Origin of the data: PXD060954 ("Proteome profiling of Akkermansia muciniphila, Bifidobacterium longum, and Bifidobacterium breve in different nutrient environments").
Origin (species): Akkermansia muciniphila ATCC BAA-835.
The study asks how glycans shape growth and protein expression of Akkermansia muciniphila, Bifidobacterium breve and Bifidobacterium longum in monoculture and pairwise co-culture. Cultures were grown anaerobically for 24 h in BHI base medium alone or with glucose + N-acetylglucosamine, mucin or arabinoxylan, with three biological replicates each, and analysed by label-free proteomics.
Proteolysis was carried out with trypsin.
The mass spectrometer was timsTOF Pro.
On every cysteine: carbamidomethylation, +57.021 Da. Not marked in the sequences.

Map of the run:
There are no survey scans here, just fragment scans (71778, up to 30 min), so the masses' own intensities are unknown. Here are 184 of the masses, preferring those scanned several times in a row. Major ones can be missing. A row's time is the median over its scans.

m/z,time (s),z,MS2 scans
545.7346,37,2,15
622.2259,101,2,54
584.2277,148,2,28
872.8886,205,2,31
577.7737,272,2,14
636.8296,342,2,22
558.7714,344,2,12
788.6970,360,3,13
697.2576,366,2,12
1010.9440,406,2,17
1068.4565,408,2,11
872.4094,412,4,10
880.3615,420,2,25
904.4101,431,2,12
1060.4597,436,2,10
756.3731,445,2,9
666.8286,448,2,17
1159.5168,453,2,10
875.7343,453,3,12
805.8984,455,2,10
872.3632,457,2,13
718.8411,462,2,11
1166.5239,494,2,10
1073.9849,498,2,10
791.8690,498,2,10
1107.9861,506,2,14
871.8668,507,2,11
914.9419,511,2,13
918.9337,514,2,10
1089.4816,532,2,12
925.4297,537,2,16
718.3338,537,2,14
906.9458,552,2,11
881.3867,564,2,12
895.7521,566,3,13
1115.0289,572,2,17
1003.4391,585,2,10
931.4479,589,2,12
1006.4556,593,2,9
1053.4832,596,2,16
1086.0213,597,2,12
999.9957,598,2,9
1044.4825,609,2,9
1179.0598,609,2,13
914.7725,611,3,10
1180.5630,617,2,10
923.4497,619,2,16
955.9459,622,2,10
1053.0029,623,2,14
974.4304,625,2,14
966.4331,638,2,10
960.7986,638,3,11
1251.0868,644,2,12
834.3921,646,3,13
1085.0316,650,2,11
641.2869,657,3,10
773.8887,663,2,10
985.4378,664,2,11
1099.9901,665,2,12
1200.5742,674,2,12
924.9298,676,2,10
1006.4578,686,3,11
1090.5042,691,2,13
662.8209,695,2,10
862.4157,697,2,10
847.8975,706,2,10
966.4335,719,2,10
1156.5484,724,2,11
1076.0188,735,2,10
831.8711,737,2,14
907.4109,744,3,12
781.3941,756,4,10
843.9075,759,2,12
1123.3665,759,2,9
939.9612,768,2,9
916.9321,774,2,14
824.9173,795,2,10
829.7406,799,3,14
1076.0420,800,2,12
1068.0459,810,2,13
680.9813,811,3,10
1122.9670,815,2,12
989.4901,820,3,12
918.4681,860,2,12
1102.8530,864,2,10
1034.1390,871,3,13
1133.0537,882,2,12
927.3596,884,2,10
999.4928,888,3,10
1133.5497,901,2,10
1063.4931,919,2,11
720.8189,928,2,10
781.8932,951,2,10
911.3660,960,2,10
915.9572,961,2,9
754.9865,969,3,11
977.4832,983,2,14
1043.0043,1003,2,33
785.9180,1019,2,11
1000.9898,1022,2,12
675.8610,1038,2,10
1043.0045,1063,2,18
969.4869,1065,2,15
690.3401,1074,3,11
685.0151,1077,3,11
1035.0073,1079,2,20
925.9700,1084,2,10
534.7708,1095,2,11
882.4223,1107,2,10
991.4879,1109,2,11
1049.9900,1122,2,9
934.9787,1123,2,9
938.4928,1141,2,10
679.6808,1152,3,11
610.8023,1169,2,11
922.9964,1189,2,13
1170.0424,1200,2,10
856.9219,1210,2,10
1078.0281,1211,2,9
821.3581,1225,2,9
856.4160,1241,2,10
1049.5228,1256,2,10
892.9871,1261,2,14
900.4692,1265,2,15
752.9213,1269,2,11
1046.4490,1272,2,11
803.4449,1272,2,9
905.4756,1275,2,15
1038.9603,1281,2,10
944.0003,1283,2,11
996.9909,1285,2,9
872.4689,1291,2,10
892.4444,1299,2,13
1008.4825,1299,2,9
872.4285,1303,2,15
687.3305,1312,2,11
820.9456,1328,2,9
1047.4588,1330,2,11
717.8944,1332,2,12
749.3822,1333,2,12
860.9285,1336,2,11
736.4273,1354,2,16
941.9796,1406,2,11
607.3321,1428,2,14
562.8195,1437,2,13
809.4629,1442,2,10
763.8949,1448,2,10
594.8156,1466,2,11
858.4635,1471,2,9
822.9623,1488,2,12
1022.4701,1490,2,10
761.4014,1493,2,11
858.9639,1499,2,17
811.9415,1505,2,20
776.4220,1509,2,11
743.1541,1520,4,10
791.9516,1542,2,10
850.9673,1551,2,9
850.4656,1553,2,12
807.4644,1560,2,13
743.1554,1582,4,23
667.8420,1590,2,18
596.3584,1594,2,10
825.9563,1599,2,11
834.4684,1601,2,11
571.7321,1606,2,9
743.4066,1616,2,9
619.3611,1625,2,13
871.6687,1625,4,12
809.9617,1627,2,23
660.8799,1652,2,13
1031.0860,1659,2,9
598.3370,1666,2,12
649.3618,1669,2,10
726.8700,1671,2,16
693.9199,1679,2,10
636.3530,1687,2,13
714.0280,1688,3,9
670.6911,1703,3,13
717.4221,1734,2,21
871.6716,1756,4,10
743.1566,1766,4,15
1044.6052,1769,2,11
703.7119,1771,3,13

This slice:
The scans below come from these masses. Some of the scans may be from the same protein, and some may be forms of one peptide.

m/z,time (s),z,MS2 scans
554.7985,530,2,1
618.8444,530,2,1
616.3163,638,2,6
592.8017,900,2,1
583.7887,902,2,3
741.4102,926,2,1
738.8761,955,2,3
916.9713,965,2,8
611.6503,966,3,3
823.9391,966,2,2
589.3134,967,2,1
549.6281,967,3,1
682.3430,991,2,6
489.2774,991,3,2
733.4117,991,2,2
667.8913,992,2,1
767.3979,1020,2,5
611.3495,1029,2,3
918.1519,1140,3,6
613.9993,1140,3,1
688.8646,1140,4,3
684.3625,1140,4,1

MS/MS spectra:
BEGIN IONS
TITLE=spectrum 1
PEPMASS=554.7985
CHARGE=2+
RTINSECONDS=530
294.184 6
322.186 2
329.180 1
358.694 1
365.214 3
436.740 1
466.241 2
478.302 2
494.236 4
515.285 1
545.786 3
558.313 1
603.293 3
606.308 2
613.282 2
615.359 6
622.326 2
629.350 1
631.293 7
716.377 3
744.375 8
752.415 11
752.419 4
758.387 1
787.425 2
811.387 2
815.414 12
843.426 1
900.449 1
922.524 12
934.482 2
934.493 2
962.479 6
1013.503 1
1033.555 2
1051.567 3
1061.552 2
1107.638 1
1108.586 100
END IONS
Identified fragments: 294.184 y2, 365.214 y3, 478.302 y4, 615.359 y5, 752.419 y6, 922.524 y8, 1051.567 y9, 494.236 b5, 631.293 b6, 744.375 b7, 815.414 b8, 962.479 b9, 1033.555 y9-18, 613.282 b6-18, 466.241 a5, 934.482 a9, 545.786 prec-18(2+), 1108.586 prec, 322.186 int. HIA
Proposed peptides:
1. GEGIHHIAFK [near certain]
Source protein: Methylmalonyl-CoA epimerase (Amuc_0200, B2UM95)

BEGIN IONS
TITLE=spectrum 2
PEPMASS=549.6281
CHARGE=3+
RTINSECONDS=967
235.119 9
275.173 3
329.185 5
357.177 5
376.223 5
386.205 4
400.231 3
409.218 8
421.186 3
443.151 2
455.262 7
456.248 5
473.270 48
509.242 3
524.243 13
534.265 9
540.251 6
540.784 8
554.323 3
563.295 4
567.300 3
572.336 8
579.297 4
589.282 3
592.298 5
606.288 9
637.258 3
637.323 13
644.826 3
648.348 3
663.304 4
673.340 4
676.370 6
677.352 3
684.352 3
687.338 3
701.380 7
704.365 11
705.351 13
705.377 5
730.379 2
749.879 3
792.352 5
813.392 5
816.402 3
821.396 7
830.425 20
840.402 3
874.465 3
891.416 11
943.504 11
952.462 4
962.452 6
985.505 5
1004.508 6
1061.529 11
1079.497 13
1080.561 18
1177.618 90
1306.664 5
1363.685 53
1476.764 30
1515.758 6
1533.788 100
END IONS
Identified fragments: 275.173 y2, 376.223 y3, 473.270 y4, 572.336 y5, 701.380 y6, 830.425 y7, 943.504 y8, 1080.561 y9, 540.784 y9(2+), 1177.618 y10, 1306.664 y11, 1363.685 y12, 1476.764 y13, 1533.788 y14, 704.365 b7, 455.262 y4-18, 456.248 y4-17, 554.323 y5-18, 684.352 y6-17, 813.392 y7-17, 644.826 y11-18(2+), 673.340 y12-18(2+), 730.379 y13-17(2+), 1515.758 y14-18, 400.231 b8-18(2+), 676.370 a7, 235.119 int. PH, 357.177 int. GLGE, 606.288 int. PHIEE, 705.351 int. PHIEEV
Proposed peptides:
1. LGLGEPHIEEVPTQK [near certain]
Source protein: Methylmalonyl-CoA epimerase (Amuc_0200, B2UM95)

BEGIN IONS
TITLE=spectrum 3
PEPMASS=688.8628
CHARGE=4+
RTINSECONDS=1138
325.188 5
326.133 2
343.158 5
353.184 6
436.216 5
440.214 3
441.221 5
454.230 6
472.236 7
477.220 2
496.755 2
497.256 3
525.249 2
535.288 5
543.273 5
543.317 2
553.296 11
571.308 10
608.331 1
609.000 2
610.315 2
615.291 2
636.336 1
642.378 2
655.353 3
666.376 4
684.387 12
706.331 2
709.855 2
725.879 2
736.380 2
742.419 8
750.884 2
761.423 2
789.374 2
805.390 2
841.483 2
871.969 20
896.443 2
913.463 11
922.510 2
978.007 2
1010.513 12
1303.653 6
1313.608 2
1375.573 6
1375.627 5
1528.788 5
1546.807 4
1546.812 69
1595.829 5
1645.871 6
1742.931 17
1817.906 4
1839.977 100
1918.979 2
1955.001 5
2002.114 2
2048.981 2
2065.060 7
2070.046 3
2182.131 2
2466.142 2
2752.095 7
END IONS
Identified fragments: 742.419 y6, 841.483 y7, 1546.812 y14, 1645.871 y15, 1742.931 y16, 871.969 y16(2+), 1839.977 y17, 1955.001 y18, 978.007 y18(2+), 2182.131 y20, 472.236 b5, 571.308 b6, 684.387 b7, 913.463 b9, 1010.513 b10, 1303.653 b25(2+), 1528.788 y14-18, 353.184 b4-18, 454.230 b5-18, 553.296 b6-18, 666.376 b7-18, 896.443 b9-17, 325.188 int. VPGA, 343.158 int. LND, 440.214 int. LNDP, 477.220 int. PGAHN
Proposed peptides:
1. EAGLTVLNDPPVPGAHNTQVTFLHPK [very likely]
Source protein: Methylmalonyl-CoA epimerase (Amuc_0200, B2UM95)

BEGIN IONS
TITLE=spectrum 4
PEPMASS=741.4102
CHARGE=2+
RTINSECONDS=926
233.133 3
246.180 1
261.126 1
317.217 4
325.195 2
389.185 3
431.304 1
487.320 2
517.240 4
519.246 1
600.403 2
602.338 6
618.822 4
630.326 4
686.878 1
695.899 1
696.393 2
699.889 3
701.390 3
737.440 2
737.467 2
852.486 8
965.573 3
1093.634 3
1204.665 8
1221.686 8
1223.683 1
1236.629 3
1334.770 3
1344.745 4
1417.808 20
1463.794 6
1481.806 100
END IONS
Identified fragments: 246.180 y2, 317.217 y3, 487.320 y5, 600.403 y6, 737.467 y7, 852.486 y8, 965.573 y9, 1093.634 y10, 1221.686 y11, 1334.770 y12, 261.126 b2, 389.185 b3, 517.240 b4, 630.326 b5, 1236.629 b11, 618.822 b11(2+), 1204.665 y11-17, 602.338 y11-18(2+), 233.133 a2, 1481.806 prec
Proposed peptides:
1. M[+15.9949]IQQIDHIGIAVK [near certain]
Source protein: Methylmalonyl-CoA epimerase (Amuc_0200, B2UM95)

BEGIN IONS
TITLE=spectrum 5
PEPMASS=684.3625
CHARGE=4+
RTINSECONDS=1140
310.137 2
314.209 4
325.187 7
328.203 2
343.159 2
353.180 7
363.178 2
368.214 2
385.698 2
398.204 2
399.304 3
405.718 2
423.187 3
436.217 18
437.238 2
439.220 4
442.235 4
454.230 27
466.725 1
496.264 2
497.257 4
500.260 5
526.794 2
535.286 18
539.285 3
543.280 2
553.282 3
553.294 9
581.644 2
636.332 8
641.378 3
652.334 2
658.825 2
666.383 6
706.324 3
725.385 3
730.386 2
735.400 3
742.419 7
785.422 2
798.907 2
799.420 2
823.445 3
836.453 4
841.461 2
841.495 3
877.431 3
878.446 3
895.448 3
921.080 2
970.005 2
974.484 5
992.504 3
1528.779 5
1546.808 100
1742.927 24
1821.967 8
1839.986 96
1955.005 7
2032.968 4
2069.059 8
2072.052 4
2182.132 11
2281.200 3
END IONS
Against scan 3, the neutral mass is about 18.00 Da lighter. The peaks in common include that scan's y6, y7, y14, y16, y17, y18 and y20. Moved by the same mass: that scan's b5 to 454.230, b6 to 553.294, b7 to 666.383, b9 to 895.448, b10 to 992.504.
Identified fragments: 641.378 y5, 742.419 y6, 841.495 y7, 725.385 y13(2+), 1546.808 y14, 823.445 y15(2+), 1742.927 y16, 581.644 y16(3+), 1839.986 y17, 1955.005 y18, 652.334 y18(3+), 2069.059 y19, 2182.132 y20, 2281.200 y21, 353.180 b4, 454.230 b5, 553.294 b6, 666.383 b7, 895.448 b9, 992.504 b10, 526.794 y9-18(2+), 1528.779 y14-18, 1821.967 y17-18, 436.217 b5-18, 535.286 b6-18, 877.431 b9-18, 974.484 b10-18, 325.187 a4, 310.137 int. DPP, 314.209 int. LTV, 343.159 int. LND, 363.178 int. PGAH
Proposed peptides:
1. [-18.0106]-EAGLTVLNDPPVPGAHNTQVTFLHPK [likely]
Source protein: Methylmalonyl-CoA epimerase (Amuc_0200, B2UM95), if the peptide is right

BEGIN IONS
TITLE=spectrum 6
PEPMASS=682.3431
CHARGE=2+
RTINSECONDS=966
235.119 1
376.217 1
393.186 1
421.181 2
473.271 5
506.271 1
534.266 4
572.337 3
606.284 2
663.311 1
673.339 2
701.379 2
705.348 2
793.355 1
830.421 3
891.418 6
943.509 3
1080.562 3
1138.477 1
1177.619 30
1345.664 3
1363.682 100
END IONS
Relative to scan 2, the neutral mass is about 283.19 Da lighter. Shared peaks include that scan's y3, y4, y5, y6, y7, y8, y9 and y10. Moved by the same mass: that scan's b7 to 421.181 (b4 here).
Identified fragments: 376.217 y3, 473.271 y4, 572.337 y5, 701.379 y6, 830.421 y7, 943.509 y8, 1080.562 y9, 1177.619 y10, 421.181 b4, 534.266 b5, 663.311 b6, 891.418 b8, 393.186 a4, 506.271 a5, 673.339 prec-18(2+), 1363.682 prec, 606.284 int. PHIEE
Proposed peptides:
1. GEPHIEEVPTQK [near certain]
Source protein: Methylmalonyl-CoA epimerase (Amuc_0200, B2UM95)

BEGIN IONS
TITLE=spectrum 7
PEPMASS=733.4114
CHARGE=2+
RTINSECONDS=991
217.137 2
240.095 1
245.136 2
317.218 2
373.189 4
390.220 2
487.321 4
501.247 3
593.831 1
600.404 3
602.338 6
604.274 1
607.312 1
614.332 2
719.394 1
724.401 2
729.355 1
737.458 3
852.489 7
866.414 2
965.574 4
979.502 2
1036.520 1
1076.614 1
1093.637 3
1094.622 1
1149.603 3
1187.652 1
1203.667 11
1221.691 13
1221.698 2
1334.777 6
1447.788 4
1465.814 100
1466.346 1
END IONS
Compared with scan 4, this peptide measures about 16.00 Da lighter. Shared peaks include that scan's y5, y6, y7, y8, y9, y10, y11 and y12. Shifted by that mass: that scan's b3 to 373.189, b4 to 501.247, b5 to 614.332.
Identified fragments: 317.218 y3, 487.321 y5, 600.404 y6, 737.458 y7, 852.489 y8, 965.574 y9, 1093.637 y10, 1221.698 y11, 1334.777 y12, 373.189 b3, 501.247 b4, 614.332 b5, 729.355 b6, 866.414 b7, 979.502 b8, 1036.520 b9, 1149.603 b10, 1076.614 y10-17, 1203.667 y11-18, 602.338 y11-18(2+), 217.137 a2, 724.401 prec-18(2+), 1465.814 prec
Proposed peptides:
1. MIQQIDHIGIAVK [near certain]
Source protein: Methylmalonyl-CoA epimerase (Amuc_0200, B2UM95)

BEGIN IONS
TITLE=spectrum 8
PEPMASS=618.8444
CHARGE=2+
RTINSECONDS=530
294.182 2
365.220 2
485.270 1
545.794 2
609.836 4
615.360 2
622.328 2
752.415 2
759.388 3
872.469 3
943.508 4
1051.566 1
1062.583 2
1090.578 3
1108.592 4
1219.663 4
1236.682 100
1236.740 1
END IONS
Relative to scan 1, the neutral mass is about 128.09 Da heavier. Shared peaks include that scan's y2, y3, y5, y6 and y9. Shifted by that mass: scan 1's b5 to 622.328 (b6 here), b6 to 759.388 (b7 here), b7 to 872.469 (b8 here), b8 to 943.508 (b9 here), b9 to 1090.578 (b10 here).
Identified fragments: 294.182 y2, 365.220 y3, 615.360 y5, 752.415 y6, 1051.566 y9, 1108.592 y10, 485.270 b5, 622.328 b6, 759.388 b7, 872.469 b8, 943.508 b9, 1090.578 b10, 545.794 b10(2+), 1062.583 a10, 609.836 prec-18(2+), 1236.682 prec
Proposed peptides:
1. KGEGIHHIAFK [near certain]
Source protein: Methylmalonyl-CoA epimerase (Amuc_0200, B2UM95)

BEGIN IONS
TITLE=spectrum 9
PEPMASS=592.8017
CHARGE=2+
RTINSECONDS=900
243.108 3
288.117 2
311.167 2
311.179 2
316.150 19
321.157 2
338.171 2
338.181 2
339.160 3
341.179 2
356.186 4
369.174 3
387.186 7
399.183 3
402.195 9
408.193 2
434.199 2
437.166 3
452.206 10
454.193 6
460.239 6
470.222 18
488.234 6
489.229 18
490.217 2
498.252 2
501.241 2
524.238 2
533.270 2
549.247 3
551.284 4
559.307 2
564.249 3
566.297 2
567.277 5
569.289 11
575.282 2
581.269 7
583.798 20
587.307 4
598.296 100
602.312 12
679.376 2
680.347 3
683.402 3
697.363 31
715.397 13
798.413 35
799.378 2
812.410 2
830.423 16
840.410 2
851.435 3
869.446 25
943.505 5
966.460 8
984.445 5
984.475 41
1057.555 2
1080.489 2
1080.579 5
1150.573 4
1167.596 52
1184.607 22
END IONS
Identified fragments: 338.181 y2, 501.241 y3, 598.296 y4, 697.363 y5, 798.413 y6, 869.446 y7, 984.475 y8, 316.150 b3, 387.186 b4, 488.234 b5, 587.307 b6, 321.157 y2-17, 581.269 y4-17, 851.435 y7-18, 966.460 y8-18, 369.174 b4-18, 470.222 b5-18, 569.289 b6-18, 460.239 a5, 559.307 a6, 583.798 prec-18(2+), 288.117 int. DAT
Proposed peptides:
1. SLDATVPYYR [near certain]
Source protein: Methylmalonyl-CoA epimerase (Amuc_0200, B2UM95)

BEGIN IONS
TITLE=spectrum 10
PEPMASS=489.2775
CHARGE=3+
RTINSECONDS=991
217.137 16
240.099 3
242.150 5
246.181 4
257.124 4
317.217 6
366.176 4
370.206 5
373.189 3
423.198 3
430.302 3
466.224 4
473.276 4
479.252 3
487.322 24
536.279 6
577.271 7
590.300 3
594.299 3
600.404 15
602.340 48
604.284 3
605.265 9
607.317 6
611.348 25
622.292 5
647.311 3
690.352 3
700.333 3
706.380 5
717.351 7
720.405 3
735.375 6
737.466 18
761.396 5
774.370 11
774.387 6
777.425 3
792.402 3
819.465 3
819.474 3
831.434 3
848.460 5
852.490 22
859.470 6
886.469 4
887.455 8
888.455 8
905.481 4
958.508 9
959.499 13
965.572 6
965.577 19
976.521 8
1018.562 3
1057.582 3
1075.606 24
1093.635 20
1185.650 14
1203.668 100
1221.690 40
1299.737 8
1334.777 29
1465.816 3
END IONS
The same neutral mass as scan 7, in a different charge state and at about the same time. The peaks in common include scan 7's y5, y6, y7, y8, y9, y10, y11 and y12.
Identified fragments: 246.181 y2, 317.217 y3, 430.302 y4, 487.322 y5, 600.404 y6, 737.466 y7, 852.490 y8, 965.577 y9, 1093.635 y10, 1221.690 y11, 611.348 y11(2+), 1334.777 y12, 373.189 b3, 602.340 y11-18(2+), 217.137 a2, 1465.816 prec, 242.150 int. IQ, 257.124 int. QQ, 366.176 int. IDH, 370.206 int. IQQ, 423.198 int. DHIG
Proposed peptides:
1. MIQQIDHIGIAVK [near certain]
Source protein: Methylmalonyl-CoA epimerase (Amuc_0200, B2UM95)

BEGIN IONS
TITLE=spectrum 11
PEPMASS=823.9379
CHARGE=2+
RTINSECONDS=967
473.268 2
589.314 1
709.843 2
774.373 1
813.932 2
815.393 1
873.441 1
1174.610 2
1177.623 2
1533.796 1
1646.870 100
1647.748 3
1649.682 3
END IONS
The same neutral mass as scan 2, in a different charge state and at about the same time. The peaks in common include that scan's y4, y10 and y14.
Identified fragments: 473.268 y4, 1177.623 y10, 589.314 y10(2+), 1533.796 y14, 1174.610 b11, 1646.870 prec
Proposed peptides:
1. LGLGEPHIEEVPTQK [toss-up]
Source protein: Methylmalonyl-CoA epimerase (Amuc_0200, B2UM95), if the peptide is right

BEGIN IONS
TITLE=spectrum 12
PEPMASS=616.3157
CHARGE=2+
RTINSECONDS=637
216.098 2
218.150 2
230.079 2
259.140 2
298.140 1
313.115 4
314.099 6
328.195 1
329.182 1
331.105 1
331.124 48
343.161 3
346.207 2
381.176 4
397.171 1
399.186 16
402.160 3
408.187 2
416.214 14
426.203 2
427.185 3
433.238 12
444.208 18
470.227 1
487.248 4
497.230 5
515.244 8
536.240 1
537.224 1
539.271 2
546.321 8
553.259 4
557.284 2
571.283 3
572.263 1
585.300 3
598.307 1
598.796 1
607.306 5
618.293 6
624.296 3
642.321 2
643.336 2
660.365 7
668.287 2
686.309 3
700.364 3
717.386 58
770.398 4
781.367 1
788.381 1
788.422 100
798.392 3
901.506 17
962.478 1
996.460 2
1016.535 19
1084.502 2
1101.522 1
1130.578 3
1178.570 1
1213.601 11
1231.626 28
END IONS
Identified fragments: 218.150 y2, 346.207 y3, 433.238 y4, 546.321 y5, 660.365 y6, 717.386 y7, 788.422 y8, 901.506 y9, 1016.535 y10, 1130.578 y11, 216.098 b2, 331.124 b3, 444.208 b4, 515.244 b5, 572.263 b6, 686.309 b7, 328.195 y3-18, 329.182 y3-17, 416.214 y4-17, 643.336 y6-17, 700.364 y7-17, 557.284 y11-17(2+), 313.115 b3-18, 314.099 b3-17, 427.185 b4-17, 497.230 b5-18, 487.248 a5, 607.306 prec-18(2+), 1231.626 prec, 343.161 int. NDI
Proposed peptides:
1. TNDIAGNISQAK [near certain]
Source protein: Methylmalonyl-CoA epimerase (Amuc_0200, B2UM95)

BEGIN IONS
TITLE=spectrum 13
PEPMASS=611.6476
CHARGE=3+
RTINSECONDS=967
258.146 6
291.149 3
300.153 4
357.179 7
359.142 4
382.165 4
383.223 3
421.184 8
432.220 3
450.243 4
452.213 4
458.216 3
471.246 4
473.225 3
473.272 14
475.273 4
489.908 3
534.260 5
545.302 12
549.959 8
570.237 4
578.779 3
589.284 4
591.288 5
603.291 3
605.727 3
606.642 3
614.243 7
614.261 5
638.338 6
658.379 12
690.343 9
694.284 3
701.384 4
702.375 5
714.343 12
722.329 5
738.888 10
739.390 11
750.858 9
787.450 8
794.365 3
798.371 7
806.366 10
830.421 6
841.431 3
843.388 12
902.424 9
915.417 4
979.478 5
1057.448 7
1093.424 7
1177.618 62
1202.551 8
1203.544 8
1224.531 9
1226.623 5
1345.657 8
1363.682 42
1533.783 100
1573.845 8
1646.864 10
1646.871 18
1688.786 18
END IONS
Relative to scan 2, the neutral mass is about 186.06 Da heavier. The peaks in common include that scan's y4, y6, y7, y10, y12 and y14.
Identified fragments: 473.272 y4, 701.384 y6, 830.421 y7, 1177.618 y10, 1363.682 y12, 738.888 y13(2+), 1533.783 y14, 1646.871 y15, 300.153 b3, 357.179 b4, 258.146 y2-17, 1345.657 y12-18, 421.184 int. GEPH, 471.246 int. IEEV, 739.390 y13(2+) iso1
Proposed peptides:
1. DALGLGEPHIEEVPTQK [near certain]
Source protein: Methylmalonyl-CoA epimerase (Amuc_0200, B2UM95)

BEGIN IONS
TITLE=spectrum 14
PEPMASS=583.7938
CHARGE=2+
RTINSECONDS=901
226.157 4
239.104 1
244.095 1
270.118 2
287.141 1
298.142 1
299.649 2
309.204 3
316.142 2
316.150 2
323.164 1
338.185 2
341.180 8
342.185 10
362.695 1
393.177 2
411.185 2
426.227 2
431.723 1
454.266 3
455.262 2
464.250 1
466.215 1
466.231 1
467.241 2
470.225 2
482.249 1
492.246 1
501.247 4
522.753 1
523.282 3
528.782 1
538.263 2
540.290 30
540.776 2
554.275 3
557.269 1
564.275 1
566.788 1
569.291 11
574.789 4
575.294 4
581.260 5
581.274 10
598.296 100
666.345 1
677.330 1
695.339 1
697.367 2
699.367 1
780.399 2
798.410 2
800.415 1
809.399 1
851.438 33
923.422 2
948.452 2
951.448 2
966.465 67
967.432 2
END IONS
Compared with scan 9, this peptide measures about 18.02 Da lighter. The peaks in common include that scan's b3, y2, y3, y4 and y5. Moved by the same mass: scan 9's b5 to 470.225, b6 to 569.291, y6 to 780.399, y7 to 851.438, y8 to 966.465.
Identified fragments: 338.185 y2, 501.247 y3, 598.296 y4, 697.367 y5, 780.399 y6, 851.438 y7, 426.227 y7(2+), 966.465 y8, 316.150 b3, 470.225 b5, 569.291 b6, 666.345 b7, 581.274 y4-17, 948.452 y8-18, 298.142 b3-18, 574.789 prec-18(2+), 575.294 prec-18(2+) iso1
Proposed peptides:
1. SLDAT[-18.0106]VPYYR [likely]
Source protein: Methylmalonyl-CoA epimerase (Amuc_0200, B2UM95), if the peptide is right

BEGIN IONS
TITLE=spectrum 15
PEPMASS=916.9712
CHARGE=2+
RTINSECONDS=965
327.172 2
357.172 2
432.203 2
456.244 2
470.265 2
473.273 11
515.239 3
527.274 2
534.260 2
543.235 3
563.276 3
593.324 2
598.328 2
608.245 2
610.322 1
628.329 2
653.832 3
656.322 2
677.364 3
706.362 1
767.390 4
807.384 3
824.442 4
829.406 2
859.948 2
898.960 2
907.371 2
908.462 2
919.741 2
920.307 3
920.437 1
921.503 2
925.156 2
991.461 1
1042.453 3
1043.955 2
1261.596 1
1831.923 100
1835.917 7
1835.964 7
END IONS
Identified fragments: 473.273 y4, 653.832 y11(2+), 767.390 y14(2+), 357.172 b4, 470.265 b5, 527.274 b6, 656.322 b7, 1261.596 b12, 456.244 y4-17, 628.329 a7, 908.462 prec-17(2+)
Proposed peptides:
1. DALGLGEPHIEEVPTQK [very likely]
Source protein: Methylmalonyl-CoA epimerase (Amuc_0200, B2UM95)

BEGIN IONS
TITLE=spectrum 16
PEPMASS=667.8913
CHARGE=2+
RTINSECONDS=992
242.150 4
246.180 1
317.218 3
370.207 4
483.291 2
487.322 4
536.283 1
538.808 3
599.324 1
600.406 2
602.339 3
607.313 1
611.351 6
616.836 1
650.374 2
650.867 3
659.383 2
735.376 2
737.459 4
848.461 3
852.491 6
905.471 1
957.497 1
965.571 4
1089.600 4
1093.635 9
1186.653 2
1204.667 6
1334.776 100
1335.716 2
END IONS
Against scan 7, the neutral mass is about 131.04 Da lighter. The peaks in common include scan 7's y3, y5, y6, y7, y8, y9 and y10. Shifted by that mass: that scan's b3 to 242.150 (b2 here), b4 to 370.207 (b3 here), b5 to 483.291 (b4 here), b7 to 735.376 (b6 here), b8 to 848.461 (b7 here).
Identified fragments: 246.180 y2, 317.218 y3, 487.322 y5, 600.406 y6, 737.459 y7, 852.491 y8, 965.571 y9, 1093.635 y10, 611.351 y11(2+), 242.150 b2, 370.207 b3, 483.291 b4, 735.376 b6, 848.461 b7, 905.471 b8, 1089.600 b10, 538.808 y10-17(2+), 1204.667 y11-17, 602.339 y11-18(2+), 659.383 prec-17(2+), 1334.776 prec
Proposed peptides:
1. IQQIDHIGIAVK [near certain]
Source protein: Methylmalonyl-CoA epimerase (Amuc_0200, B2UM95)

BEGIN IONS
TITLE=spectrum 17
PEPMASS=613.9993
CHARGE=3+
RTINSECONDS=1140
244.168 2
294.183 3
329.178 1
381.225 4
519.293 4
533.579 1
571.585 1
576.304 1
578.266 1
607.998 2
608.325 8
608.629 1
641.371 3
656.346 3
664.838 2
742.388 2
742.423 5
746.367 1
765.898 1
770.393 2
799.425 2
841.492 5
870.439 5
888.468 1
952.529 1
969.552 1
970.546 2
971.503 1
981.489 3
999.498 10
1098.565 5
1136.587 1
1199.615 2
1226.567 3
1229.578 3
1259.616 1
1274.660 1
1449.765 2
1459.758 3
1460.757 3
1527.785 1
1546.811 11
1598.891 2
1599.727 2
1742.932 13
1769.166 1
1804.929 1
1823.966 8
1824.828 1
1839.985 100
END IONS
Against scan 3, the neutral mass is about 912.45 Da lighter. Shared peaks include that scan's y6, y7, y14 and y16.
Identified fragments: 244.168 y2, 381.225 y3, 641.371 y5, 742.423 y6, 841.492 y7, 969.552 y8, 1449.765 y13, 1546.811 y14, 1742.932 y16, 294.183 b3, 519.293 b6, 656.346 b7, 770.393 b8, 999.498 b10, 1098.565 b11, 1199.615 b12, 1459.758 b14, 952.529 y8-17, 981.489 b10-18, 664.838 b13-18(2+), 971.503 a10, 607.998 prec-18(3+), 608.325 prec-17(3+), 1839.985 prec, 578.266 int. PGAHNT, 1460.757 b14 iso1
Proposed peptides:
1. PPVPGAHNTQVTFLHPK [near certain]
Source protein: Methylmalonyl-CoA epimerase (Amuc_0200, B2UM95)

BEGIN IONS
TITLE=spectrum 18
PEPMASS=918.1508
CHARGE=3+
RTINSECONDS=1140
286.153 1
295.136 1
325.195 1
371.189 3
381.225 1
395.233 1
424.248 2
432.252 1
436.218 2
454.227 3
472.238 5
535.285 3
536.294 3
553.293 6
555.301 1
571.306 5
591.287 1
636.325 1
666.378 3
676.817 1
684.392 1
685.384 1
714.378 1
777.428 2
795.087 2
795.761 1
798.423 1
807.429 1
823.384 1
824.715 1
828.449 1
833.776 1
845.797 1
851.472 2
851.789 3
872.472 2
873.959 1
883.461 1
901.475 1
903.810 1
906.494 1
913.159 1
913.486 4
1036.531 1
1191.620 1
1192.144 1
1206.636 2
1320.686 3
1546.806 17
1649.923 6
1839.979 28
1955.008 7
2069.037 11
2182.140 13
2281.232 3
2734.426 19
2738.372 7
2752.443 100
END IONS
Same neutral mass as scan 3, in a different charge state and at about the same time. Recurring here: scan 3's b5, b6, b7, y14, y17, y18 and y20.
Identified fragments: 381.225 y3, 1546.806 y14, 1839.979 y17, 1955.008 y18, 2069.037 y19, 2182.140 y20, 2281.232 y21, 1191.620 y22(2+), 371.189 b4, 472.238 b5, 571.306 b6, 684.392 b7, 798.423 b8, 1206.636 b12, 454.227 b5-18, 553.293 b6-18, 666.378 b7-18, 883.461 b18-18(2+), 2752.443 prec
Proposed peptides:
1. EAGLTVLNDPPVPGAHNTQVTFLHPK [very likely]
Source protein: Methylmalonyl-CoA epimerase (Amuc_0200, B2UM95)

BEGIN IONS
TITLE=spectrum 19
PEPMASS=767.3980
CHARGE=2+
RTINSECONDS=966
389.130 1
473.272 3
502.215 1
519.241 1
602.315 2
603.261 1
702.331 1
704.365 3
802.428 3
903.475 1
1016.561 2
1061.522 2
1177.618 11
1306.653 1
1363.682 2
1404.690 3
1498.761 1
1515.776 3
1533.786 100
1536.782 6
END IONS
Against scan 2, the neutral mass is about 113.08 Da lighter. The peaks in common include that scan's y4, y10, y11 and y12.
Identified fragments: 473.272 y4, 1177.618 y10, 1306.653 y11, 1363.682 y12, 704.365 b7, 1061.522 b10, 1533.786 prec
Proposed peptides:
1. GLGEPHIEEVPTQK [very likely]
Source protein: Methylmalonyl-CoA epimerase (Amuc_0200, B2UM95)

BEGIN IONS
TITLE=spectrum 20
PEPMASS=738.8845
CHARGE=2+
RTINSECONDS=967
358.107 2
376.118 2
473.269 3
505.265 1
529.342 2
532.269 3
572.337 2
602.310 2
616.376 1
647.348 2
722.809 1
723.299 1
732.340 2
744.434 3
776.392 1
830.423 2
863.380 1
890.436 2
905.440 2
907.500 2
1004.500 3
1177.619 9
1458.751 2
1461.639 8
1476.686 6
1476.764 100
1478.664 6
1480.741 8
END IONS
Relative to scan 19, this peptide measures about 57.03 Da lighter. Recurring here: that scan's y4 and y10. Shifted by that mass: scan 19's b7 to 647.348 (b6 here), b10 to 1004.500 (b9 here).
Identified fragments: 473.269 y4, 572.337 y5, 830.423 y7, 1177.619 y10, 647.348 b6, 776.392 b7, 905.440 b8, 1004.500 b9, 532.269 y9-17(2+), 1476.764 prec
Proposed peptides:
1. LGEPHIEEVPTQK [very likely]
Source protein: Methylmalonyl-CoA epimerase (Amuc_0200, B2UM95)

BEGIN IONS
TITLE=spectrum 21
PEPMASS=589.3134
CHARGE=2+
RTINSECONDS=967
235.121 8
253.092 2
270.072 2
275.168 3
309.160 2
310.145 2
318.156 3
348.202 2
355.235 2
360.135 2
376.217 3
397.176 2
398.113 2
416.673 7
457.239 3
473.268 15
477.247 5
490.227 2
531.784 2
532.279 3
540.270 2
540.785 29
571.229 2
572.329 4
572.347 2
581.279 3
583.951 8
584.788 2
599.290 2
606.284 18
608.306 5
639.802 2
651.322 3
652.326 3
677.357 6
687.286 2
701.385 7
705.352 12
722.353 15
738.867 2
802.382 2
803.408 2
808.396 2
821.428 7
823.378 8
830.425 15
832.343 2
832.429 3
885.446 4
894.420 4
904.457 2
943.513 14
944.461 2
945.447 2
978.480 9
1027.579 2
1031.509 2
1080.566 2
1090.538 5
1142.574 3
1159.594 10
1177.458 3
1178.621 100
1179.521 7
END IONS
Compared with scan 6, this peptide measures about 186.06 Da lighter. The peaks in common include that scan's y3, y4, y5, y6, y7, y8 and y9. Moved by the same mass: that scan's b4 to 235.121 (b2 here), b5 to 348.202 (b3 here), b6 to 477.247 (b4 here), b8 to 705.352 (b6 here).
Identified fragments: 275.168 y2, 376.217 y3, 473.268 y4, 572.347 y5, 701.385 y6, 830.425 y7, 943.513 y8, 1080.566 y9, 540.785 y9(2+), 235.121 b2, 348.202 b3, 477.247 b4, 606.284 b5, 705.352 b6, 1031.509 b9, 531.784 y9-18(2+), 532.279 y9-17(2+), 885.446 b8-18, 677.357 a6
Proposed peptides:
1. PHIEEVPTQK [near certain]
Source protein: Methylmalonyl-CoA epimerase (Amuc_0200, B2UM95)

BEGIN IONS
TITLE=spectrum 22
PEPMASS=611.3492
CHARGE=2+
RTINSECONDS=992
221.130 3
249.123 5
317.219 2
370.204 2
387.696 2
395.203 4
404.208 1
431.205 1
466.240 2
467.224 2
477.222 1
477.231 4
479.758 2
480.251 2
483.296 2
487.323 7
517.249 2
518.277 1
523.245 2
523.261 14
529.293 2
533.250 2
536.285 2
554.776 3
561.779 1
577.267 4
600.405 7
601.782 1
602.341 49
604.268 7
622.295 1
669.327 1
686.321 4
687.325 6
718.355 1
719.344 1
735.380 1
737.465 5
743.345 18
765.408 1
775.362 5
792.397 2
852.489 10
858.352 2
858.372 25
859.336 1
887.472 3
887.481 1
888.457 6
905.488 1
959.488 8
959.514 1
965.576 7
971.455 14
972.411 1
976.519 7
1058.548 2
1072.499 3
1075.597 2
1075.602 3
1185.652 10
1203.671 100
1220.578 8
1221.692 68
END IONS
Relative to scan 16, this peptide measures about 113.08 Da lighter. Shared peaks include that scan's y3, y5, y6, y7, y8 and y9. Moved by the same mass: that scan's b4 to 370.204 (b3 here), b6 to 622.295 (b5 here), b7 to 735.380 (b6 here), b8 to 792.397 (b7 here), b10 to 976.519 (b9 here).
Identified fragments: 317.219 y3, 487.323 y5, 600.405 y6, 737.465 y7, 852.489 y8, 965.576 y9, 483.296 y9(2+), 370.204 b3, 622.295 b5, 735.380 b6, 792.397 b7, 905.488 b8, 976.519 b9, 1075.597 b10, 467.224 b4-18, 718.355 b6-17, 775.362 b7-17, 387.696 b7-18(2+), 887.472 b8-18, 888.457 b8-17, 959.488 b9-17, 479.758 b9-18(2+), 480.251 b9-17(2+), 1058.548 b10-17, 529.293 b10-18(2+), 602.341 prec-18(2+), 1221.692 prec
Proposed peptides:
1. QQIDHIGIAVK [near certain]
Source protein: Methylmalonyl-CoA epimerase (Amuc_0200, B2UM95)

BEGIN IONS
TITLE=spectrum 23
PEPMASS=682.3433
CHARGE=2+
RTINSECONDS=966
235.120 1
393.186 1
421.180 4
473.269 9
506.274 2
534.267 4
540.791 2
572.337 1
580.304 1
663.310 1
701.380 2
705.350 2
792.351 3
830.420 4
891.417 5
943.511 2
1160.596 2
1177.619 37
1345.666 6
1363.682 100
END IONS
The same precursor as scan 6 and at about the same time. Shared peaks include that scan's b6, b8, y4, y5, y6, y7, y8 and y10.
Identified fragments: 473.269 y4, 572.337 y5, 701.380 y6, 830.420 y7, 943.511 y8, 540.791 y9(2+), 1177.619 y10, 421.180 b4, 534.267 b5, 663.310 b6, 792.351 b7, 891.417 b8, 1160.596 y10-17, 580.304 y10-18(2+), 393.186 a4, 506.274 a5, 1363.682 prec, 235.120 int. PH, 705.350 int. PHIEEV
Proposed peptides:
1. GEPHIEEVPTQK [near certain]
Source protein: Methylmalonyl-CoA epimerase (Amuc_0200, B2UM95)

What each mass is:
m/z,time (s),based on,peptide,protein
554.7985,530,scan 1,GEGIHHIAFK,Methylmalonyl-CoA epimerase (B2UM95)
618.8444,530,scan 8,KGEGIHHIAFK,Methylmalonyl-CoA epimerase (B2UM95)
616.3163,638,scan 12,TNDIAGNISQAK,Methylmalonyl-CoA epimerase (B2UM95)
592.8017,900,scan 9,SLDATVPYYR,Methylmalonyl-CoA epimerase (B2UM95)
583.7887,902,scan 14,SLDAT[-18.0106]VPYYR (uncertain),"Methylmalonyl-CoA epimerase (B2UM95), if the peptide is right"
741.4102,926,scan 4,M[+15.9949]IQQIDHIGIAVK,Methylmalonyl-CoA epimerase (B2UM95)
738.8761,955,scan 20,LGEPHIEEVPTQK,Methylmalonyl-CoA epimerase (B2UM95)
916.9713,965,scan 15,DALGLGEPHIEEVPTQK,Methylmalonyl-CoA epimerase (B2UM95)
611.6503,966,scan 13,DALGLGEPHIEEVPTQK,Methylmalonyl-CoA epimerase (B2UM95)
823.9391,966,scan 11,LGLGEPHIEEVPTQK (uncertain),"Methylmalonyl-CoA epimerase (B2UM95), if the peptide is right"
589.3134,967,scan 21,PHIEEVPTQK,Methylmalonyl-CoA epimerase (B2UM95)
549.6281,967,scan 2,LGLGEPHIEEVPTQK,Methylmalonyl-CoA epimerase (B2UM95)
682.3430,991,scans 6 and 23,GEPHIEEVPTQK,Methylmalonyl-CoA epimerase (B2UM95)
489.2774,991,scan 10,MIQQIDHIGIAVK,Methylmalonyl-CoA epimerase (B2UM95)
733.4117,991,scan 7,MIQQIDHIGIAVK,Methylmalonyl-CoA epimerase (B2UM95)
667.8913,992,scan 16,IQQIDHIGIAVK,Methylmalonyl-CoA epimerase (B2UM95)
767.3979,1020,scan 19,GLGEPHIEEVPTQK,Methylmalonyl-CoA epimerase (B2UM95)
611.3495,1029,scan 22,QQIDHIGIAVK,Methylmalonyl-CoA epimerase (B2UM95)
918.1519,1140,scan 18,EAGLTVLNDPPVPGAHNTQVTFLHPK,Methylmalonyl-CoA epimerase (B2UM95)
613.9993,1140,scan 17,PPVPGAHNTQVTFLHPK,Methylmalonyl-CoA epimerase (B2UM95)
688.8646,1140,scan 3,EAGLTVLNDPPVPGAHNTQVTFLHPK,Methylmalonyl-CoA epimerase (B2UM95)
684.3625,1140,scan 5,[-18.0106]-EAGLTVLNDPPVPGAHNTQVTFLHPK (uncertain),"Methylmalonyl-CoA epimerase (B2UM95), if the peptide is right"

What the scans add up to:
- Scans 1, 2, 3, 4, 6, 7, 8, 9, 10, 12, 13, 15, 16, 17, 18, 19, 20, 21, 22 and 23: 15 peptides of Methylmalonyl-CoA epimerase (Amuc_0200, B2UM95). These scans cover residues 1-40 and 72-120 of its 140 residues. Scans 5, 11 and 14 may belong here too.